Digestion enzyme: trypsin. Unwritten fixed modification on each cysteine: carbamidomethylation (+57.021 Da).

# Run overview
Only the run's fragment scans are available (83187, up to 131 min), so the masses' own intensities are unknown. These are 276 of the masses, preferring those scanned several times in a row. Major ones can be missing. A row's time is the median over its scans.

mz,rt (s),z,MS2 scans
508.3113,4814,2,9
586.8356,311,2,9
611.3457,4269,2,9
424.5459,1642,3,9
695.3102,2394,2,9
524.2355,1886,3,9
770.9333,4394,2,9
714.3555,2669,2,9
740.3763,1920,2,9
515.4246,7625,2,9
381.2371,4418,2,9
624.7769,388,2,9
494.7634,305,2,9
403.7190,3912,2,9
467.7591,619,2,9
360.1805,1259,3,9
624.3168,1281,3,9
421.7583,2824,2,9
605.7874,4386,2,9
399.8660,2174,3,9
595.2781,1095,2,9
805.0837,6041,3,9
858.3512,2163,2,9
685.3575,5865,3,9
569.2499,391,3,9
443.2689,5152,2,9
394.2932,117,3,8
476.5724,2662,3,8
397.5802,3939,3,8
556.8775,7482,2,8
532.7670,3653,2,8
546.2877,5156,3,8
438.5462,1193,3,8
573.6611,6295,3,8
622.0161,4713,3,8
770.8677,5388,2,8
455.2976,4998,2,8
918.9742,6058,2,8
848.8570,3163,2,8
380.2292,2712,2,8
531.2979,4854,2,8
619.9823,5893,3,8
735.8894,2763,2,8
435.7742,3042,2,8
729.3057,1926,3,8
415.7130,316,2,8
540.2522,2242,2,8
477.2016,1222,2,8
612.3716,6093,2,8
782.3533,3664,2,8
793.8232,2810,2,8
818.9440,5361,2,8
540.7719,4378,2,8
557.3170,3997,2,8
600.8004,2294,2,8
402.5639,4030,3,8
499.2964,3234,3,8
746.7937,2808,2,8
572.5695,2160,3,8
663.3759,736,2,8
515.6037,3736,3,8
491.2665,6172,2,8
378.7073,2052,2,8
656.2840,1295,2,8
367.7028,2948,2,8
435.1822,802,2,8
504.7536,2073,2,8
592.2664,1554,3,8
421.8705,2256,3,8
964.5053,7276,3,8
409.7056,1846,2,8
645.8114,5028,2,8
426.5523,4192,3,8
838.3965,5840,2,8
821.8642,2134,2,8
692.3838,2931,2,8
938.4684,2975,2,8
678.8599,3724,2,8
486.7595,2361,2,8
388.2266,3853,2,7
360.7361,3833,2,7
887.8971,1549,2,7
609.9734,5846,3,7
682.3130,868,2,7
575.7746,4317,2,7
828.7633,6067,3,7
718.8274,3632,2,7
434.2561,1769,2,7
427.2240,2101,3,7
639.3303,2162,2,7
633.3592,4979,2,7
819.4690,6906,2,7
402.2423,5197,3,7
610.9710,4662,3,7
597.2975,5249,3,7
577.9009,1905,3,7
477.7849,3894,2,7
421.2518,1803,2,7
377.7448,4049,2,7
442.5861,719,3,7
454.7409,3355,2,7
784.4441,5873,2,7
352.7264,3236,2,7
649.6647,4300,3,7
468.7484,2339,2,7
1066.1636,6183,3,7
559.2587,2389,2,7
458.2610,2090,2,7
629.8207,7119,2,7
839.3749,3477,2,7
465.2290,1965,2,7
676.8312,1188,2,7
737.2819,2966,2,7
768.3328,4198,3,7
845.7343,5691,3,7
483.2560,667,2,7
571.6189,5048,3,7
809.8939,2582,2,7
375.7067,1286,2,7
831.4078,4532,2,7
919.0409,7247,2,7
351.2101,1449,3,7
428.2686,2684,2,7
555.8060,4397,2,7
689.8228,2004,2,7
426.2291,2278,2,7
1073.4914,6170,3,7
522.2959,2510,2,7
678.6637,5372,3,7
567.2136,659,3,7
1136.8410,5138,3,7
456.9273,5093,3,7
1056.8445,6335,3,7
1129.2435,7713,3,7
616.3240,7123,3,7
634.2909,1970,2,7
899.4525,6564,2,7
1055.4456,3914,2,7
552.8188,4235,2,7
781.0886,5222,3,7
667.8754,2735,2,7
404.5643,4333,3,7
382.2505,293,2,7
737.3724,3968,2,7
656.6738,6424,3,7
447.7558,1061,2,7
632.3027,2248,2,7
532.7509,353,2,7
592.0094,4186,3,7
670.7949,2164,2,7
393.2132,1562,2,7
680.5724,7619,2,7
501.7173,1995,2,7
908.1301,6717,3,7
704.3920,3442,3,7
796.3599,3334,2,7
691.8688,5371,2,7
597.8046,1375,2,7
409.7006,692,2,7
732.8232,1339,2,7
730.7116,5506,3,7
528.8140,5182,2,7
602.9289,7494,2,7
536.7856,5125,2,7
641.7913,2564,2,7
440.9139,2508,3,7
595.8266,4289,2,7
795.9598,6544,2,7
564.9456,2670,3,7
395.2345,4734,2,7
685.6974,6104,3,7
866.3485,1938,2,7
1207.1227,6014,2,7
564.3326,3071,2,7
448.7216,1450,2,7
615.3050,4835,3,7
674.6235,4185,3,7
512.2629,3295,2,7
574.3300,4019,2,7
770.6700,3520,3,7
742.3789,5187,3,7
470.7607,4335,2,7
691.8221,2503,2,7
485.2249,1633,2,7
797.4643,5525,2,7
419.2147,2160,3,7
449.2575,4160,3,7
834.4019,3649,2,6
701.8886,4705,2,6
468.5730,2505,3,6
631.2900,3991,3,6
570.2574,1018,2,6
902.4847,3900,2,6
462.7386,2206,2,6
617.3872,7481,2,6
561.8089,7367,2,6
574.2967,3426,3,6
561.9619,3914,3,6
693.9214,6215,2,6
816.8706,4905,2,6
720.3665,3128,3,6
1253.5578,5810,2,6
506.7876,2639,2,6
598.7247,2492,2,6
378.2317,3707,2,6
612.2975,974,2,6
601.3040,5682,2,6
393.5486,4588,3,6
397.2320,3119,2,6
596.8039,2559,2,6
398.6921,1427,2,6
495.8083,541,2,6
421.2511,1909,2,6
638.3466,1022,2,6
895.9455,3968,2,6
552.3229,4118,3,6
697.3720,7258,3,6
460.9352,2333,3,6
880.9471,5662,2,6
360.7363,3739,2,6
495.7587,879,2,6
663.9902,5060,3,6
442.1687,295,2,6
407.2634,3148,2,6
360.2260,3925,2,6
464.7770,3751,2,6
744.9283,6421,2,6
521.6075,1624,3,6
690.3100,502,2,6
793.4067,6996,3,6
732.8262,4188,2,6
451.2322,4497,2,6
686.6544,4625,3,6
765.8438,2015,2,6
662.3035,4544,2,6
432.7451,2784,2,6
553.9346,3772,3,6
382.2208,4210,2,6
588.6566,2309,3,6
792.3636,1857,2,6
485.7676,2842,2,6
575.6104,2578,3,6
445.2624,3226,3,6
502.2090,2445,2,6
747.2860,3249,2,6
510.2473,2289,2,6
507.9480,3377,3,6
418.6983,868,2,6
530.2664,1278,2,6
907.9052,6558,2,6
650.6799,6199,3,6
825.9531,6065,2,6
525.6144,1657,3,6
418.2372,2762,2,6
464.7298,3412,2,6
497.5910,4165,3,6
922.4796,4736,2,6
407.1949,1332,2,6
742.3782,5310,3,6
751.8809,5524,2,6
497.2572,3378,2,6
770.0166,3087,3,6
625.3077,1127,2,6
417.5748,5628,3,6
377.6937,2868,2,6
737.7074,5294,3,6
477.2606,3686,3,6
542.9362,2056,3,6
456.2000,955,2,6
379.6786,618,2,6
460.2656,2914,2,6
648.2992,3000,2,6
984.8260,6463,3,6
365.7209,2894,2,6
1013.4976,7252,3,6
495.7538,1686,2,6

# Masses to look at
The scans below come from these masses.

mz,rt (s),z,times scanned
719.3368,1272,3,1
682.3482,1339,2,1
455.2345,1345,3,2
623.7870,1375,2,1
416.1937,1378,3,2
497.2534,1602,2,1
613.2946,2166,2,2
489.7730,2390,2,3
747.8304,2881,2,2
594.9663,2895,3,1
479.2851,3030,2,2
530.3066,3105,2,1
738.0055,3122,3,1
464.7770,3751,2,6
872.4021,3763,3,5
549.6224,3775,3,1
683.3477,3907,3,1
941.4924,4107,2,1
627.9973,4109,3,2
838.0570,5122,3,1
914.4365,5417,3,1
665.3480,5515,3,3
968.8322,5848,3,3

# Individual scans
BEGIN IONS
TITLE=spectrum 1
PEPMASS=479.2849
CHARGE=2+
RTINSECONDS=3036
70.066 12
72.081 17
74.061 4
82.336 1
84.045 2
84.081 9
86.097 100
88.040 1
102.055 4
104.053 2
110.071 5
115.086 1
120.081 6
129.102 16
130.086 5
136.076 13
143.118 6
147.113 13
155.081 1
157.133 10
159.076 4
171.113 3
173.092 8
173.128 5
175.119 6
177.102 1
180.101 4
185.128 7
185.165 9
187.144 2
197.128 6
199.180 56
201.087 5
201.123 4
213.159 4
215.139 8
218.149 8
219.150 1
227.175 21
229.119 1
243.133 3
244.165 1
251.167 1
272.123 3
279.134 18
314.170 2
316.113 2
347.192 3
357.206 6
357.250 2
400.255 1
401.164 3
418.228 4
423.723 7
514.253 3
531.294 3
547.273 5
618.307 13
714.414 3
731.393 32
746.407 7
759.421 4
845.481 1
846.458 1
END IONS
Best candidate: LILAEAEAK
Estimated probability: 99%
Fragment ions: immonium L/I (86.10), a2 (199.18), y7 (731.39), b2 (227.18), y1-18 (129.10), y1 (147.11), y6 (618.31), internal LA-28 (157.13), immonium K-17 (84.08), internal AE-28 (173.09), y2 (218.15), internal LA (185.13), y1-17 (130.09), y5 (547.27), internal AE (201.09), immonium E (102.06), y2-17 (201.12), y4 (418.23), internal AEA (272.12), y3 (347.19), internal AEAE (401.16), internal LAE (314.17), immonium E-18 (84.05)

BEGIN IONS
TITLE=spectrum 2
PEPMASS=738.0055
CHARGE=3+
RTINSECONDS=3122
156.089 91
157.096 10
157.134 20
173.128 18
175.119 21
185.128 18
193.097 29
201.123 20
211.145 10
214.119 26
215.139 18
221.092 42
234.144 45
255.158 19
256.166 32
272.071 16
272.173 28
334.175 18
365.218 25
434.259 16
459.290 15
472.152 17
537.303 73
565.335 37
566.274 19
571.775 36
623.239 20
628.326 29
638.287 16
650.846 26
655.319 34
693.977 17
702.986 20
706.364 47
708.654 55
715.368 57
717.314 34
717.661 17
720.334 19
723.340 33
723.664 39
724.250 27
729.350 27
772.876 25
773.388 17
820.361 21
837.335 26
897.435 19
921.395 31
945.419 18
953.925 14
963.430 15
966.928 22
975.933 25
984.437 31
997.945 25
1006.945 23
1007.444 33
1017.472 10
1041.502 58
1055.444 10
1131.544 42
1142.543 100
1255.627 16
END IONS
Best candidate: unidentified

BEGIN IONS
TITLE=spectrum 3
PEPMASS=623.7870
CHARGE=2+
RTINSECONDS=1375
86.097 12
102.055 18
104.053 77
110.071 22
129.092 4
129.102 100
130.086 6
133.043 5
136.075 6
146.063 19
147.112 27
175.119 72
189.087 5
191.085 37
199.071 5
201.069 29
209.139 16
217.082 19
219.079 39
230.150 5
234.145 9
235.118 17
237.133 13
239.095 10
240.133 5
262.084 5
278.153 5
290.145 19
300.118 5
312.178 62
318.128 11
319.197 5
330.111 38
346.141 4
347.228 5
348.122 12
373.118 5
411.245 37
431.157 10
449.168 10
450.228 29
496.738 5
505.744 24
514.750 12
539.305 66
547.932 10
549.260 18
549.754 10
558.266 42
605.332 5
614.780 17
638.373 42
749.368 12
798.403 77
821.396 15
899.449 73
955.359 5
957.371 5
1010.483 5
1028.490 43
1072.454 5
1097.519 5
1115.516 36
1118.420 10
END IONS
Best candidate: MSETCVQVHR
Estimated probability: 99%
Fragment ions: immonium M (104.05), y6 (798.40), y7 (899.45), y1 (175.12), y4 (539.31), y2 (312.18), y8 (1028.49), y9^2+ (558.27), y5 (638.37), b2 (219.08), b3-18 (330.11), a2 (191.09), y3 (411.25), y9 (1115.52), b2-18 (201.07), y7^2+ (450.23), y8-18^2+ (505.74), immonium H (110.07), internal SE (217.08), y9-18^2+ (549.26), immonium E (102.06), parent-18^2+ (614.78), internal VH-28 (209.14), internal VH (237.13), b3 (348.12), y8^2+ (514.75), internal SET (318.13), y9-17^2+ (549.75), b4-18 (431.16), b4 (449.17), y8-18 (1010.48), b9 (1072.45), internal SET-18 (300.12), internal SE-18 (199.07), immonium C(cam) (133.04), internal SE-28 (189.09), internal TC (262.08), y9-18 (1097.52)

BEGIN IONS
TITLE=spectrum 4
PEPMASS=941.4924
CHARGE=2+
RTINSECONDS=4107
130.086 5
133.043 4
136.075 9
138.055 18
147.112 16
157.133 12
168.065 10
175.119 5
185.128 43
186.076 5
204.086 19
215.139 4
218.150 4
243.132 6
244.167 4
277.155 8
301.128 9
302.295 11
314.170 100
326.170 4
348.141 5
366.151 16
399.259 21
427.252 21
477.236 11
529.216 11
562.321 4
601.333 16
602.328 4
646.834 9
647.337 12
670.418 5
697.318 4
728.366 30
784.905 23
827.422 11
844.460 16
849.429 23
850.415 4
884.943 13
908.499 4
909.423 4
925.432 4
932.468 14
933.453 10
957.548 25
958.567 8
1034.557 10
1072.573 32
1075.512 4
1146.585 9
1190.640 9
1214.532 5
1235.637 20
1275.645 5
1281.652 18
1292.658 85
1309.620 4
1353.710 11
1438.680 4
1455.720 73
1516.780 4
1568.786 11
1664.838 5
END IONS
Best candidate: LAEIYGYDISRPATNAK
Estimated probability: 99%
Fragment ions: b3 (314.17), y12 (1292.66), y13 (1455.72), b2 (185.13), y10 (1072.57), y13^2+ (728.37), y9 (957.55), y15^2+ (849.43), y14^2+ (784.91), b4 (427.25), a4 (399.26), y11 (1235.64), b11 (1281.65), y6 (601.33), y8 (844.46), y1 (147.11), y16^2+ (884.94), a2 (157.13), b6 (647.34), internal AEIY (477.24), immonium Y (136.08), y12^2+ (646.83), internal IY (277.16), internal EI (243.13), b15 (1664.84), y1-17 (130.09), y12-17 (1275.65), b8 (925.43), internal EI-28 (215.14), y13-17 (1438.68), y2 (218.15)

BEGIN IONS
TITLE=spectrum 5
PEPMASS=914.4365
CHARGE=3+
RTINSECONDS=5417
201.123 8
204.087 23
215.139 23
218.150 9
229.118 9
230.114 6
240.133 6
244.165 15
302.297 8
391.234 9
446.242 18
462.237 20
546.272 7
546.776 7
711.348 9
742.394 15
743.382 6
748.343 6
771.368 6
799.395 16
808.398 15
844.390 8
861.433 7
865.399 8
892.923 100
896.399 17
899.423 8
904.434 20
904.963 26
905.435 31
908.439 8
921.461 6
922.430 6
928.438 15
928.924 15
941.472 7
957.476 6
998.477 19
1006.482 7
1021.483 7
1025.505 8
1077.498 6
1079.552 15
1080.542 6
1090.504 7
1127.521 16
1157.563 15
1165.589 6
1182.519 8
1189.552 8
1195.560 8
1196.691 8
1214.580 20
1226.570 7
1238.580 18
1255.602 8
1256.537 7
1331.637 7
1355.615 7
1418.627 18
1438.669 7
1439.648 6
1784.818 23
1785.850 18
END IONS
Best candidate: ISQAATQWAPPTAYQEGMVGPHWSK
Estimated probability: 90%
Fragment ions: y16^2+ (892.92), y16 (1784.82), y8-18^2+ (462.24), y9 (998.48), y12 (1418.63), y11-17 (1238.58), y10 (1127.52), y17^2+ (928.44), y6 (711.35), y11 (1255.60), y15^2+ (844.39), b2 (201.12), parent-18^3+ (908.44), y18^2+ (1021.48), y8 (941.47), b9 (957.48)

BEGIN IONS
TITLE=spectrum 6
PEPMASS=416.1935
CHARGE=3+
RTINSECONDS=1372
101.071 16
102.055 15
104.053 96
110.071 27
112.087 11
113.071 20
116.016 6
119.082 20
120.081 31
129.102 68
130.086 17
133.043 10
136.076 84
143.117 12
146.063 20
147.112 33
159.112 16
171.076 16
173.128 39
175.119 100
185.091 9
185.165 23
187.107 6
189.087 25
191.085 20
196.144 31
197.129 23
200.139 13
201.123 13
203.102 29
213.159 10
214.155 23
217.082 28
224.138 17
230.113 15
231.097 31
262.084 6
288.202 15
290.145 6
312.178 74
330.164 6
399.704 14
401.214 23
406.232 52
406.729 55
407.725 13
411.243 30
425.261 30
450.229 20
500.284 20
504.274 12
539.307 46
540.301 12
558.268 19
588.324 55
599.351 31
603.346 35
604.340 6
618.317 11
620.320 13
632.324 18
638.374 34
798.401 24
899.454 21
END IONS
Same neutral mass as scan 3, in a different charge state and at about the same time. Recurring here: scan 3's y2, y3, y4, y5, y6, y7, y7^2+ and y9^2+.
Best candidate: MSETCVQVHR
Estimated probability: 99%
Fragment ions: y1 (175.12), immonium M (104.05), y2 (312.18), y4 (539.31), y5 (638.37), y3 (411.24), immonium H (110.07), y6 (798.40), y7 (899.45), y7^2+ (450.23), a2 (191.09), y9^2+ (558.27), immonium Q (101.07), immonium E (102.06), y6^2+ (399.70), immonium R-17 (112.09), immonium C(cam) (133.04)

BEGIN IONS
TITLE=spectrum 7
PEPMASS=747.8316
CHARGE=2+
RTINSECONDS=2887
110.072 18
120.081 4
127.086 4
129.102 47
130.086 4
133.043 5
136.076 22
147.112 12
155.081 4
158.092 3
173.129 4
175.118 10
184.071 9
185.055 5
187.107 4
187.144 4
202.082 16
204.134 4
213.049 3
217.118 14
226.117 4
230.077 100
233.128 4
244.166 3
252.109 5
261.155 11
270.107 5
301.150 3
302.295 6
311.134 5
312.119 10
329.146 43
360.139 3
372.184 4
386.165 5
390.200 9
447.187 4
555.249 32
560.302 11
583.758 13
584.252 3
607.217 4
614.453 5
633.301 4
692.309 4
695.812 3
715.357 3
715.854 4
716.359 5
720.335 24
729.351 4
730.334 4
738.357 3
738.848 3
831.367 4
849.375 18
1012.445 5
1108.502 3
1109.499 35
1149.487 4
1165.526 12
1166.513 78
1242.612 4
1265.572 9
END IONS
Best candidate: unassigned

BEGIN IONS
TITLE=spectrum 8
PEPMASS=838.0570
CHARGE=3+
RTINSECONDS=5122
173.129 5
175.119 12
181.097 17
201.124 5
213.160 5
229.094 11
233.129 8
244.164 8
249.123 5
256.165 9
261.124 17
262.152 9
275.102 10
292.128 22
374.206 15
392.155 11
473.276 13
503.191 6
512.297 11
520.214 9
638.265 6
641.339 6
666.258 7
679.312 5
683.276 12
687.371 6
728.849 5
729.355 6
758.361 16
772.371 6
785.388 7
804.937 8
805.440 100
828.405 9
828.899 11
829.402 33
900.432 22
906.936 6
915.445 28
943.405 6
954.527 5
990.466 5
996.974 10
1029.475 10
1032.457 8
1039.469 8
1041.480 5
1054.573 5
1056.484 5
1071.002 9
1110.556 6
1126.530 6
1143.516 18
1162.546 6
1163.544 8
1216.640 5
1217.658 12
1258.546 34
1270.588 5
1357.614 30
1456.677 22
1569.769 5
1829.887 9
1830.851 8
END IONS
Best candidate: YQNNYPYIVVDNEAGMEHISR
Estimated probability: 99%
Fragment ions: y11 (1258.55), y7 (829.40), y12 (1357.61), y16^2+ (915.45), y8 (900.43), y13 (1456.68), b2 (292.13), y10 (1143.52), internal YP (261.12), internal PYI (374.21), internal PYIV (473.28), b5 (683.28), y1 (175.12), internal NN (229.09), internal NNY (392.16), y4 (512.30), y9 (1029.48), b2-17 (275.10), y17^2+ (996.97), y2 (262.15), b4 (520.21), y16 (1829.89), internal YP-28 (233.13), b8-17 (1039.47), y14^2+ (785.39), b5-17 (666.26), y5 (641.34), b4-17 (503.19), y16-17^2+ (906.94), b7 (943.41), y6 (772.37), internal PYIVVD (687.37), y13^2+ isotope (729.36), internal IS-28 (173.13), internal IV (213.16), y13^2+ (728.85), y12^2+ (679.31), b8 (1056.48), internal IS (201.12), y14 (1569.77)

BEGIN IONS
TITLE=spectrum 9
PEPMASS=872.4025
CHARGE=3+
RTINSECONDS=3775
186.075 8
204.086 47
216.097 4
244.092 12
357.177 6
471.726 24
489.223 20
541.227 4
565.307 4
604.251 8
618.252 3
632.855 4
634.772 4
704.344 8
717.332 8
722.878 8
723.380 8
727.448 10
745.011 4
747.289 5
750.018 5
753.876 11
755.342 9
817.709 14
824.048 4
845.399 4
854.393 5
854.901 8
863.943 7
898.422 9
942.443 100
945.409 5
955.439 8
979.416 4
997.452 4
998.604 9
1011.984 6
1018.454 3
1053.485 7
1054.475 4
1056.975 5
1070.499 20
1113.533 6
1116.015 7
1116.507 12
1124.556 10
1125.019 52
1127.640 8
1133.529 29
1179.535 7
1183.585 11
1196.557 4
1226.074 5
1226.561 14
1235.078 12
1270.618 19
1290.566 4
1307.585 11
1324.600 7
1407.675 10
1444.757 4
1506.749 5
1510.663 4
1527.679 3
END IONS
Best candidate: unidentified

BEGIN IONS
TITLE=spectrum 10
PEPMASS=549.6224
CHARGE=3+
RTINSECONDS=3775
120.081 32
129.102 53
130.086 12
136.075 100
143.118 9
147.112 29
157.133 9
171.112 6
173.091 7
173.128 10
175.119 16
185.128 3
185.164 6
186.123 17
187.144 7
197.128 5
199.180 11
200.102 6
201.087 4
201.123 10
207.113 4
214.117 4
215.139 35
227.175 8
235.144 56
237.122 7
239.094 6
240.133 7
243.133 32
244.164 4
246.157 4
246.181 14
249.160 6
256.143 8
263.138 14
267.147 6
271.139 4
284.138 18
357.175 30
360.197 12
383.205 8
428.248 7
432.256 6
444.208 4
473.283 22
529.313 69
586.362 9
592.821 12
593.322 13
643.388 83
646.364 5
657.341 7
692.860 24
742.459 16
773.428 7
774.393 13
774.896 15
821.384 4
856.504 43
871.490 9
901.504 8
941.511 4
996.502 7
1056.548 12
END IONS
Best candidate: VYAEKDANNIPWVK
Estimated probability: 99%
Fragment ions: immonium Y (136.08), y4 (529.31), a2 (235.14), y1-18 (129.10), y1 (147.11), y12^2+ (692.86), y13^2+ isotope (774.90), b2 (263.14), y2 (246.18), y10^2+ isotope (593.32), y13^2+ (774.39), y1-17 (130.09), y9 (1056.55), y10^2+ (592.82), internal PWV (383.21), y11^2+ (657.34), y3 (432.26), y8 (941.51), internal AEKD (444.21)

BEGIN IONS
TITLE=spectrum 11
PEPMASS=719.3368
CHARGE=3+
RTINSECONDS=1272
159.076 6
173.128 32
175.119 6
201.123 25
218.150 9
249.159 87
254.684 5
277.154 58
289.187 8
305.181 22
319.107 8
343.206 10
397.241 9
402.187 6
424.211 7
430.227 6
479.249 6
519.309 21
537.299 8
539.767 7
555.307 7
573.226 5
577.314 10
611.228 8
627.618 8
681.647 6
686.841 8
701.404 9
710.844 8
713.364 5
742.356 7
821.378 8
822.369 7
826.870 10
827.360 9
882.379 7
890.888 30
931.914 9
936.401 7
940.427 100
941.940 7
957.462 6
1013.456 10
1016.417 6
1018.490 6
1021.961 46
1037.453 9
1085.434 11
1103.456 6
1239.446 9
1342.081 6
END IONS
Best candidate: IYVQERNDTTDEDCKAAK
Estimated probability: 99%
Fragment ions: y16^2+ (940.43), a2 (249.16), b2 (277.15), y17^2+ (1021.96), y15^2+ (890.89), y2-17 (201.12), y5 (577.31), y14^2+ (826.87), y17-17^2+ (1013.46), y16-17^2+ (931.91), y9 (1037.45), y2 (218.15), y7 (821.38), y3 (289.19), y15-17^2+ (882.38), y8 (936.40), b8 (1018.49), y7-18^2+ (402.19)

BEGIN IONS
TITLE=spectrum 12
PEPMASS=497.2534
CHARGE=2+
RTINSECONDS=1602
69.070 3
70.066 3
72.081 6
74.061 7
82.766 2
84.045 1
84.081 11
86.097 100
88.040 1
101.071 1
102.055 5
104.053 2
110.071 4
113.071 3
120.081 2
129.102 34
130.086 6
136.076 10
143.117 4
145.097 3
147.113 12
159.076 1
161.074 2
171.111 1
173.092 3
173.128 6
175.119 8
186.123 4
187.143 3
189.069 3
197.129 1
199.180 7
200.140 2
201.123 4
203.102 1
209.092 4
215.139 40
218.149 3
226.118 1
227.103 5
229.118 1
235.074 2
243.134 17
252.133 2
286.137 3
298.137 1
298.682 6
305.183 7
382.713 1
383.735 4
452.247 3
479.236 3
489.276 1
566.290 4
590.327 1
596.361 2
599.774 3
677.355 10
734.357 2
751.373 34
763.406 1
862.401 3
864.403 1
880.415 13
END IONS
Best candidate: IEGQNFSAK
Estimated probability: 99%
Fragment ions: immonium L/I (86.10), a2 (215.14), y1-18 (129.10), y7 (751.37), b2 (243.13), y8 (880.42), y1 (147.11), immonium K-17 (84.08), y3 (305.18), y1-17 (130.09), immonium E (102.06), y5 (566.29), y2-17 (201.12), y4 (452.25), y8-18 (862.40), y2 (218.15), immonium F (120.08), y2-18 (200.14), y7-17 (734.36), immonium E-18 (84.05), immonium Q (101.07), internal SA (159.08)

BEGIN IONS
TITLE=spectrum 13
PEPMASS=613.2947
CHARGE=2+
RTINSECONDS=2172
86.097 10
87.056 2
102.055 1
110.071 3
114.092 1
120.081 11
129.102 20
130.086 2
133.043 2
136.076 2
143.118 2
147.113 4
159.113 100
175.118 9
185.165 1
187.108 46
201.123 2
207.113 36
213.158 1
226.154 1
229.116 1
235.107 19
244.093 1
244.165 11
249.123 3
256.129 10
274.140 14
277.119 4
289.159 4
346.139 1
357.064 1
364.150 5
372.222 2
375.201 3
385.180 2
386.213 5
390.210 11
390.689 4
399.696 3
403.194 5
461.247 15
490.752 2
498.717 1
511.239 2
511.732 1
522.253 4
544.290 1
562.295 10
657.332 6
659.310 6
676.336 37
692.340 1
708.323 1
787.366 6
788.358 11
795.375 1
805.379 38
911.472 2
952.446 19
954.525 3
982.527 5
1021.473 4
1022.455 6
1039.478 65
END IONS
Best candidate: SVSFENTATNR
Estimated probability: 99%
Fragment ions: a2 (159.11), y9 (1039.48), b2 (187.11), y7 (805.38), y6 (676.34), internal SF-28 (207.11), internal SF (235.11), y8 (952.45), y4 (461.25), b3 (274.14), y3 (390.21), y7-17 (788.36), immonium F (120.08), y5 (562.30), b3-18 (256.13), y1 (175.12), y9-17 (1022.46), y7-18 (787.37), y6-17 (659.31), internal SFE (364.15), y7^2+ (403.19), internal FE (277.12), y9-18 (1021.47), y2 (289.16), internal FE-28 (249.12), immonium N (87.06), y9-18^2+ (511.24), y9-17^2+ (511.73), immonium E (102.06), internal SFE-18 (346.14), internal EN (244.09)

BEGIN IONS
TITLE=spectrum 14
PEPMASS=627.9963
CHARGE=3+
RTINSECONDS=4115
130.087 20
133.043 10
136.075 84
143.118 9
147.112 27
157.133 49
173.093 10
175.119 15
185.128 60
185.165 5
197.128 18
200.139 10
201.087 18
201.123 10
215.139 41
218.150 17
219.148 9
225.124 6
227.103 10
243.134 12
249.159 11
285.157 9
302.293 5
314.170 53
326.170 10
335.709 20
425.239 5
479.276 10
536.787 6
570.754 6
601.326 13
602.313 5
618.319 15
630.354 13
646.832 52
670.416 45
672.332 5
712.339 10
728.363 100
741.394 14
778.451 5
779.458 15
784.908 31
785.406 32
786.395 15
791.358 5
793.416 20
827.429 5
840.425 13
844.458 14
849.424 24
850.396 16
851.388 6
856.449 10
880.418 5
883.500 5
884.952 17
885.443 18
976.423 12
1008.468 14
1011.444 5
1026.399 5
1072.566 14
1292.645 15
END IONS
The same neutral mass as scan 4, in a different charge state and at about the same time. Recurring here: scan 4's y8, y10, y12, y12^2+, y13^2+, y14^2+, y15^2+ and y16^2+.
Best candidate: LAEIYGYDISRPATNAK
Estimated probability: 99%
Fragment ions: y13^2+ (728.36), immonium Y (136.08), b2 (185.13), b3 (314.17), y12^2+ (646.83), a2 (157.13), internal EI-28 (215.14), y14^2+ isotope (785.41), y14^2+ (784.91), y1 (147.11), y15^2+ (849.42), y1-17 (130.09), internal AE (201.09), y2 (218.15), y16^2+ (884.95), y11^2+ (618.32), y12 (1292.65), y8 (844.46), y10 (1072.57), y15-18^2+ (840.43), y6 (601.33), internal EI (243.13), y2-18 (200.14), y2-17 (201.12), internal AT (173.09), y9^2+ (479.28), internal EI-18 (225.12), y10^2+ (536.79), y8-17 (827.43)

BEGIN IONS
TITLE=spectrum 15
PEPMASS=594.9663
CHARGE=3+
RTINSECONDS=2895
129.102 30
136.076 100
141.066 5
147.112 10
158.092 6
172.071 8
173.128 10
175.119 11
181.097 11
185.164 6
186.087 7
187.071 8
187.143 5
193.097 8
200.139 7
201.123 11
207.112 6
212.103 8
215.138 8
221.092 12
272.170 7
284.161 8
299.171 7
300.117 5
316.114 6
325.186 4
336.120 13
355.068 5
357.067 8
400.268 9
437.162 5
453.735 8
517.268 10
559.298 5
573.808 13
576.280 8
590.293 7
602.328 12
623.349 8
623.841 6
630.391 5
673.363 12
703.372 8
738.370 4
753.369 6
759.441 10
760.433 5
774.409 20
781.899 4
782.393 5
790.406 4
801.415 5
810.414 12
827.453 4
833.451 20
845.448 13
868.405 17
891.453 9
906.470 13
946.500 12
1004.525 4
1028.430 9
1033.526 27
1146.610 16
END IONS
Best candidate: YGDTTVLSTATASDKPR
Estimated probability: 99%
Fragment ions: immonium Y (136.08), y10 (1033.53), y7 (774.41), y11 (1146.61), b3 (336.12), y8 (845.45), y11^2+ (573.81), y5 (602.33), y6 (673.36), b2 (221.09), y9 (946.50), y16^2+ (810.41), internal TV (201.12), y1 (175.12), y10^2+ (517.27), internal TV-28 (173.13), y3 (400.27), a2 (193.10), y12^2+ (623.35), y2 (272.17), y1-17 (158.09), y16-18^2+ (801.42), b4 (437.16), y15^2+ (781.90)

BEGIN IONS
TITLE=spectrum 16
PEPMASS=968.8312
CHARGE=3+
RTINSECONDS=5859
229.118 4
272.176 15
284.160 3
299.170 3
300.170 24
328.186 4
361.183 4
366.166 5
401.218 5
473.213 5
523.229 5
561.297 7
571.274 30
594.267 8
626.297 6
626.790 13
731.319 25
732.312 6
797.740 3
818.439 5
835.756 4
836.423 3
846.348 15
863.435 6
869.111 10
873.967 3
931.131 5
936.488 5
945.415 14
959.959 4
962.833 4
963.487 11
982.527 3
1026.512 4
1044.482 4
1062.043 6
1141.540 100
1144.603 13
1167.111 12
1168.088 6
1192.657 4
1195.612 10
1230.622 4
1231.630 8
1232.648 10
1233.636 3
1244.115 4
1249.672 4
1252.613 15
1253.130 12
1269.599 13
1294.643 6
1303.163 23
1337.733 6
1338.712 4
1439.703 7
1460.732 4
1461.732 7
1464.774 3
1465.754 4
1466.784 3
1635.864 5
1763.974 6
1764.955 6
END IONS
Best candidate: LWTNGPIADKLQQGLQPVVDHATCSR
Estimated probability: 99%
Fragment ions: y10 (1141.54), y10^2+ (571.27), y6 (731.32), b2 (300.17), y24^2+ (1303.16), y7 (846.35), a2 (272.18), y23^2+ (1252.61), y8 (945.42), y11 (1269.60), y11-17^2+ (626.79), y21^2+ (1167.11), y24^3+ (869.11), y22^2+ (1195.61), y5 (594.27), y13 (1439.70), b12 (1337.73), y24-17^2+ (1294.64), y19^2+ (1062.04), b16 (1763.97), y11-18^2+ (626.30), b3 (401.22), y4 (523.23), y6^2+ (366.17), y8^2+ (473.21), b15 (1635.86), b15^2+ (818.44), y25^3+ (931.13), y23-17^2+ (1244.12), y18^2+ (1026.51), b11-17 (1192.66), b13 (1465.75), y9 (1044.48), parent-18^3+ (962.83), b23-17^2+ (1233.64), internal QGL (299.17), b8-17 (836.42), b16-17^2+ (873.97)

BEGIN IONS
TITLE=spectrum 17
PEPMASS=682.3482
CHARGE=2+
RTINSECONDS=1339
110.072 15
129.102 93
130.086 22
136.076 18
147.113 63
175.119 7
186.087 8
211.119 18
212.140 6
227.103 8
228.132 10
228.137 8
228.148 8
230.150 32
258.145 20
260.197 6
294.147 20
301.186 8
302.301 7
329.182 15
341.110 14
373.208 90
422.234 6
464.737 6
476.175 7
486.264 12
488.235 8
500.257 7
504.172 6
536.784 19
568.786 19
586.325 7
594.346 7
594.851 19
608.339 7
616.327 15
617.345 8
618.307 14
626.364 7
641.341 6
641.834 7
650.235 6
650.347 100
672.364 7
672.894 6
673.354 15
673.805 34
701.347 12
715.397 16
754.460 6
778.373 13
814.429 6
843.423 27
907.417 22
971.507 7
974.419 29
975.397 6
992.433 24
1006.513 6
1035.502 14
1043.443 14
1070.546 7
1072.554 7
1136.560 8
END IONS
Best candidate: AGVTKEDINAAM(ox)K
Estimated probability: 99%
Fragment ions: parent-64^2+ (650.35), y1-18 (129.10), y1 (147.11), y2-64 (230.15), y8-64 (843.42), y1-17 (130.09), y8 (907.42), y2 (294.15), internal GVT (258.15), y10-64^2+ (536.78), y10^2+ (568.79), a7 (673.35), b4 (329.18), y9 (1035.50), y7 (778.37), b7 (701.35), y5-64 (486.26), b3 (228.13), a4 (301.19), y10 (1136.56), b6 (586.33), b10^2+ (500.26), y10-64 (1072.55), b11 (1070.55), b9^2+ (464.74), b8 (814.43)
Likely also present: EGGDYQVKDPEK [z=2] - y3 (373.21), y4 (488.24), y5 (616.33), y6 (715.40), b9 (992.43), y8 (1006.51)

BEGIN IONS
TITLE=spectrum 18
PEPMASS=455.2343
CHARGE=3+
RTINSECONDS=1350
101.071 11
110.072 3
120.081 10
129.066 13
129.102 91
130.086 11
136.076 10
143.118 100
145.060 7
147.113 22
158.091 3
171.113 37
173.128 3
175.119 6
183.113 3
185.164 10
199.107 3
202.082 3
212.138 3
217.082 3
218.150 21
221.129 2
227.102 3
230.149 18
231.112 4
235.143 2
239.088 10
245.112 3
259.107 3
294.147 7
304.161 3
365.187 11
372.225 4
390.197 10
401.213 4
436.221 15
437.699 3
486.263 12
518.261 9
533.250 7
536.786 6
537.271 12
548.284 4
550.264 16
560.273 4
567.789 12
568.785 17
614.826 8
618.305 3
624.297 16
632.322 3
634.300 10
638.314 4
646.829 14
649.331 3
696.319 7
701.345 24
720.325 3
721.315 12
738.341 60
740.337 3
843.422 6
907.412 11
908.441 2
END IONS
Same neutral mass as scan 17, in a different charge state and at about the same time. Shared peaks include that scan's b7, y1, y2, y8 and y10^2+.
Best candidate: AGVTKEDINAAM(ox)K
Estimated probability: 99%
Fragment ions: y1-18 (129.10), b7 (701.35), y1 (147.11), y2-64 (230.15), y10^2+ (568.79), y5 (550.26), y4 (436.22), y12^2+ (646.83), b2 (129.07), y5-64 (486.26), y8 (907.41), y1-17 (130.09), y3 (365.19), a2 (101.07), y9^2+ (518.26), y12-64^2+ (614.83), y2 (294.15), y10-64^2+ (536.79), y8-64 (843.42), y10-17^2+ (560.27), y12-17^2+ (638.31), y4-64 (372.23)

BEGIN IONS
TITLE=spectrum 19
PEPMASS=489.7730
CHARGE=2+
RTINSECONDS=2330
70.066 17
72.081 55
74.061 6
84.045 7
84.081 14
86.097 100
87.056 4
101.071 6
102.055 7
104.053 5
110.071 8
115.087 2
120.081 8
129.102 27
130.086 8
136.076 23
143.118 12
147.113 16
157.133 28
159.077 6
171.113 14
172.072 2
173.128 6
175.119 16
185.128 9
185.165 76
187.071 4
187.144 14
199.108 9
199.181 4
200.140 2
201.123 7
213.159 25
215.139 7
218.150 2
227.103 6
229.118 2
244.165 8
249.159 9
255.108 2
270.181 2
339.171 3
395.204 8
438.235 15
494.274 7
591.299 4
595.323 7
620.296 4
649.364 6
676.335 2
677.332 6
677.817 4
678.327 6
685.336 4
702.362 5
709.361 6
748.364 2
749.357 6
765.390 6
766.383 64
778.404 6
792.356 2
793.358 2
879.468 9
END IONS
Best candidate: VLGNTVGYR
Estimated probability: 80%
Close rivals: VIGNTVGYR 20%
Fragment ions (best match): immonium L/I (86.10), a2 (185.17), y7 (766.38), immonium V (72.08), b2 (213.16), immonium Y (136.08), y1 (175.12), internal LG (171.11), internal LG-28 (143.12), y8 (879.47), y3 (395.20), internal TV (201.12), y5 (595.32), y4 (494.27), internal TV-28 (173.13), y6 (709.36), immonium T (74.06), y7-17 (749.36), immonium N (87.06), y7-18 (748.36), internal GN (172.07), b3 (270.18)

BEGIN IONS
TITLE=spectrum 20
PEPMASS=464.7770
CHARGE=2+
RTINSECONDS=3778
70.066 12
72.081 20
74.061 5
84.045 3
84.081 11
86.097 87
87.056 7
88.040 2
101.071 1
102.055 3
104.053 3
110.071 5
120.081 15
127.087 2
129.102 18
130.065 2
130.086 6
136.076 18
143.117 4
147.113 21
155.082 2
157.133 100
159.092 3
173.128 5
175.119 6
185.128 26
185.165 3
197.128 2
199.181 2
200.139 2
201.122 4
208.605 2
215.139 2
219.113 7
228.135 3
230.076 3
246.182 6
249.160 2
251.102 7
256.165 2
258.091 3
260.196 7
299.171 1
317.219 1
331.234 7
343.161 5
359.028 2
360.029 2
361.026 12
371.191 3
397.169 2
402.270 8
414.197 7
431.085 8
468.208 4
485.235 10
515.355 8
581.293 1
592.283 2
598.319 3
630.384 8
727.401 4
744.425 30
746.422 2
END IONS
Best candidate: ALNDLAAIK
Estimated probability: 99%
Fragment ions: a2 (157.13), immonium L/I (86.10), y7 (744.43), b2 (185.13), y1 (147.11), y1-18 (129.10), immonium K-17 (84.08), y6 (630.38), y5 (515.36), y4 (402.27), y3 (331.23), b4 (414.20), immonium N (87.06), y2 (260.20), y1-17 (130.09), internal LND (343.16), y7-17 (727.40), internal LN (228.14), b6 (598.32), internal DLAA (371.19), internal ND (230.08), immonium D (88.04), internal LN-28 (200.14), b4-17 (397.17), internal LAA (256.17), b6-17 (581.29), b3 (299.17)

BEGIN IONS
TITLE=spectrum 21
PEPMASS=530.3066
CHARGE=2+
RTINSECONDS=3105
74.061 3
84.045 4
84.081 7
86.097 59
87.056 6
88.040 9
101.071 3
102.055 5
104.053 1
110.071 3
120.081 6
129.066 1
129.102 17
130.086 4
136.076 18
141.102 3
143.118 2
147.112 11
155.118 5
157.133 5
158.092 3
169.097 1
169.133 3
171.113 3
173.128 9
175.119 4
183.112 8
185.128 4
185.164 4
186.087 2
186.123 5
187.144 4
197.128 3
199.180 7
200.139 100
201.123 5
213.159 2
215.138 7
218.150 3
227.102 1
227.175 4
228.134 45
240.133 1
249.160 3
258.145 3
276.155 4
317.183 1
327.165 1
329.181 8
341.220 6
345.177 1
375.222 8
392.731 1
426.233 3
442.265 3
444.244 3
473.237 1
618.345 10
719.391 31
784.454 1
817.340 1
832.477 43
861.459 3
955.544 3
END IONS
Best candidate: NIITGSVVEK
Estimated probability: 99%
Fragment ions: a2 (200.14), immonium L/I (86.10), b2 (228.13), y8 (832.48), y7 (719.39), y1-18 (129.10), y1 (147.11), y6 (618.35), y3 (375.22), internal IT (215.14), immonium K-17 (84.08), internal II-28 (199.18), b3 (341.22), a1 (87.06), immonium E (102.06), internal IT-28 (187.14), y2 (276.16), y1-17 (130.09), internal II (227.18), immonium E-18 (84.05), y2-18 (258.15), immonium T (74.06), internal IT-18 (197.13), b4 (442.27), internal TGSV (345.18), b8 (784.45)

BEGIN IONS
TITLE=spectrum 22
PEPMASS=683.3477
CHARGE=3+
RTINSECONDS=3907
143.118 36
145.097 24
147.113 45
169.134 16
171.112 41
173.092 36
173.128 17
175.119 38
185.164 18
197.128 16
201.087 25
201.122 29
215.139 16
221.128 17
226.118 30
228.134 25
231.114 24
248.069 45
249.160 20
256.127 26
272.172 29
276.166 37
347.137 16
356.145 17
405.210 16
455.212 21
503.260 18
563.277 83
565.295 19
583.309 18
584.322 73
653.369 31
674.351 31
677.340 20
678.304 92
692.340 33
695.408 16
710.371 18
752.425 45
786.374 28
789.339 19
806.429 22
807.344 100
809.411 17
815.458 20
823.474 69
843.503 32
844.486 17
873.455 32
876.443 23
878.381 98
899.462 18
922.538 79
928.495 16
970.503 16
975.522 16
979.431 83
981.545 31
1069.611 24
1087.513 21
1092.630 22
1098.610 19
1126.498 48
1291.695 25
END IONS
Best candidate: VAGPGKAELVFTAEDGTETR
Estimated probability: 99%
Fragment ions: y7 (807.34), y8 (878.38), y6 (678.30), y5 (563.28), y9 (979.43), b10 (922.54), y10 (1126.50), b2 (171.11), y1 (175.12), y2 (276.17), internal TA (173.09), a2 (143.12), internal AGP (226.12), b3 (228.13), internal AE (201.09), b11 (1069.61), internal TA-28 (145.10), parent-18^3+ (677.34), y7-18 (789.34), y3 (405.21)

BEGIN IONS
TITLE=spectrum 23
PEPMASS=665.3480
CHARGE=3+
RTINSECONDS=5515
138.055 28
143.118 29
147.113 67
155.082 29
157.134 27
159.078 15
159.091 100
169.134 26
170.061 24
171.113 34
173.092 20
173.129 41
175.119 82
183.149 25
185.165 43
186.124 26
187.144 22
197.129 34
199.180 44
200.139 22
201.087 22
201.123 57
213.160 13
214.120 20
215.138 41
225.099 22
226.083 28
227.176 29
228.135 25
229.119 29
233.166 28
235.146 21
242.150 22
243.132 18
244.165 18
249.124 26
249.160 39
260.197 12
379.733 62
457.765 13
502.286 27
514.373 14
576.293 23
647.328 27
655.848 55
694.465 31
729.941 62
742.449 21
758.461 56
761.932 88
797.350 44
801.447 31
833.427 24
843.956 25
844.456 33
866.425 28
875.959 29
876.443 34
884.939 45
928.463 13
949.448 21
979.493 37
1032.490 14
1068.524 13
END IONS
Best candidate: ENNNPERPVWPM(ox)IILR
Estimated probability: 90%
Fragment ions: immonium W (159.09), y12^2+ (761.93), y1 (175.12), y6^2+ (379.73), y6 (758.46), y6-64 (694.47), b2-18 (226.08), y4 (514.37), b9-18 (1032.49)

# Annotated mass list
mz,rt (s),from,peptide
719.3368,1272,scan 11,IYVQERNDTTDEDCKAAK
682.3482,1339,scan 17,AGVTKEDINAAM(ox)K
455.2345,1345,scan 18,AGVTKEDINAAM(ox)K
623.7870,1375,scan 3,MSETCVQVHR
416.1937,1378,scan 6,MSETCVQVHR
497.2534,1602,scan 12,IEGQNFSAK
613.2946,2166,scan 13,SVSFENTATNR
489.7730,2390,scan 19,VLGNTVGYR (I or L uncertain)
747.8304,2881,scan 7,unlabelled
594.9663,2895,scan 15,YGDTTVLSTATASDKPR
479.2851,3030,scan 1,LILAEAEAK
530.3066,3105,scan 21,NIITGSVVEK
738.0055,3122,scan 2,unlabelled
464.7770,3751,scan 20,ALNDLAAIK
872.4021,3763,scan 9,unlabelled
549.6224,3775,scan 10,VYAEKDANNIPWVK
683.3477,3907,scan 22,VAGPGKAELVFTAEDGTETR
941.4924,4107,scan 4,LAEIYGYDISRPATNAK
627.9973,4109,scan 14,LAEIYGYDISRPATNAK
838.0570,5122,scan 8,YQNNYPYIVVDNEAGMEHISR
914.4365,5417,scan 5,ISQAATQWAPPTAYQEGMVGPHWSK
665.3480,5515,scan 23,ENNNPERPVWPM(ox)IILR
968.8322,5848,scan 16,LWTNGPIADKLQQGLQPVVDHATCSR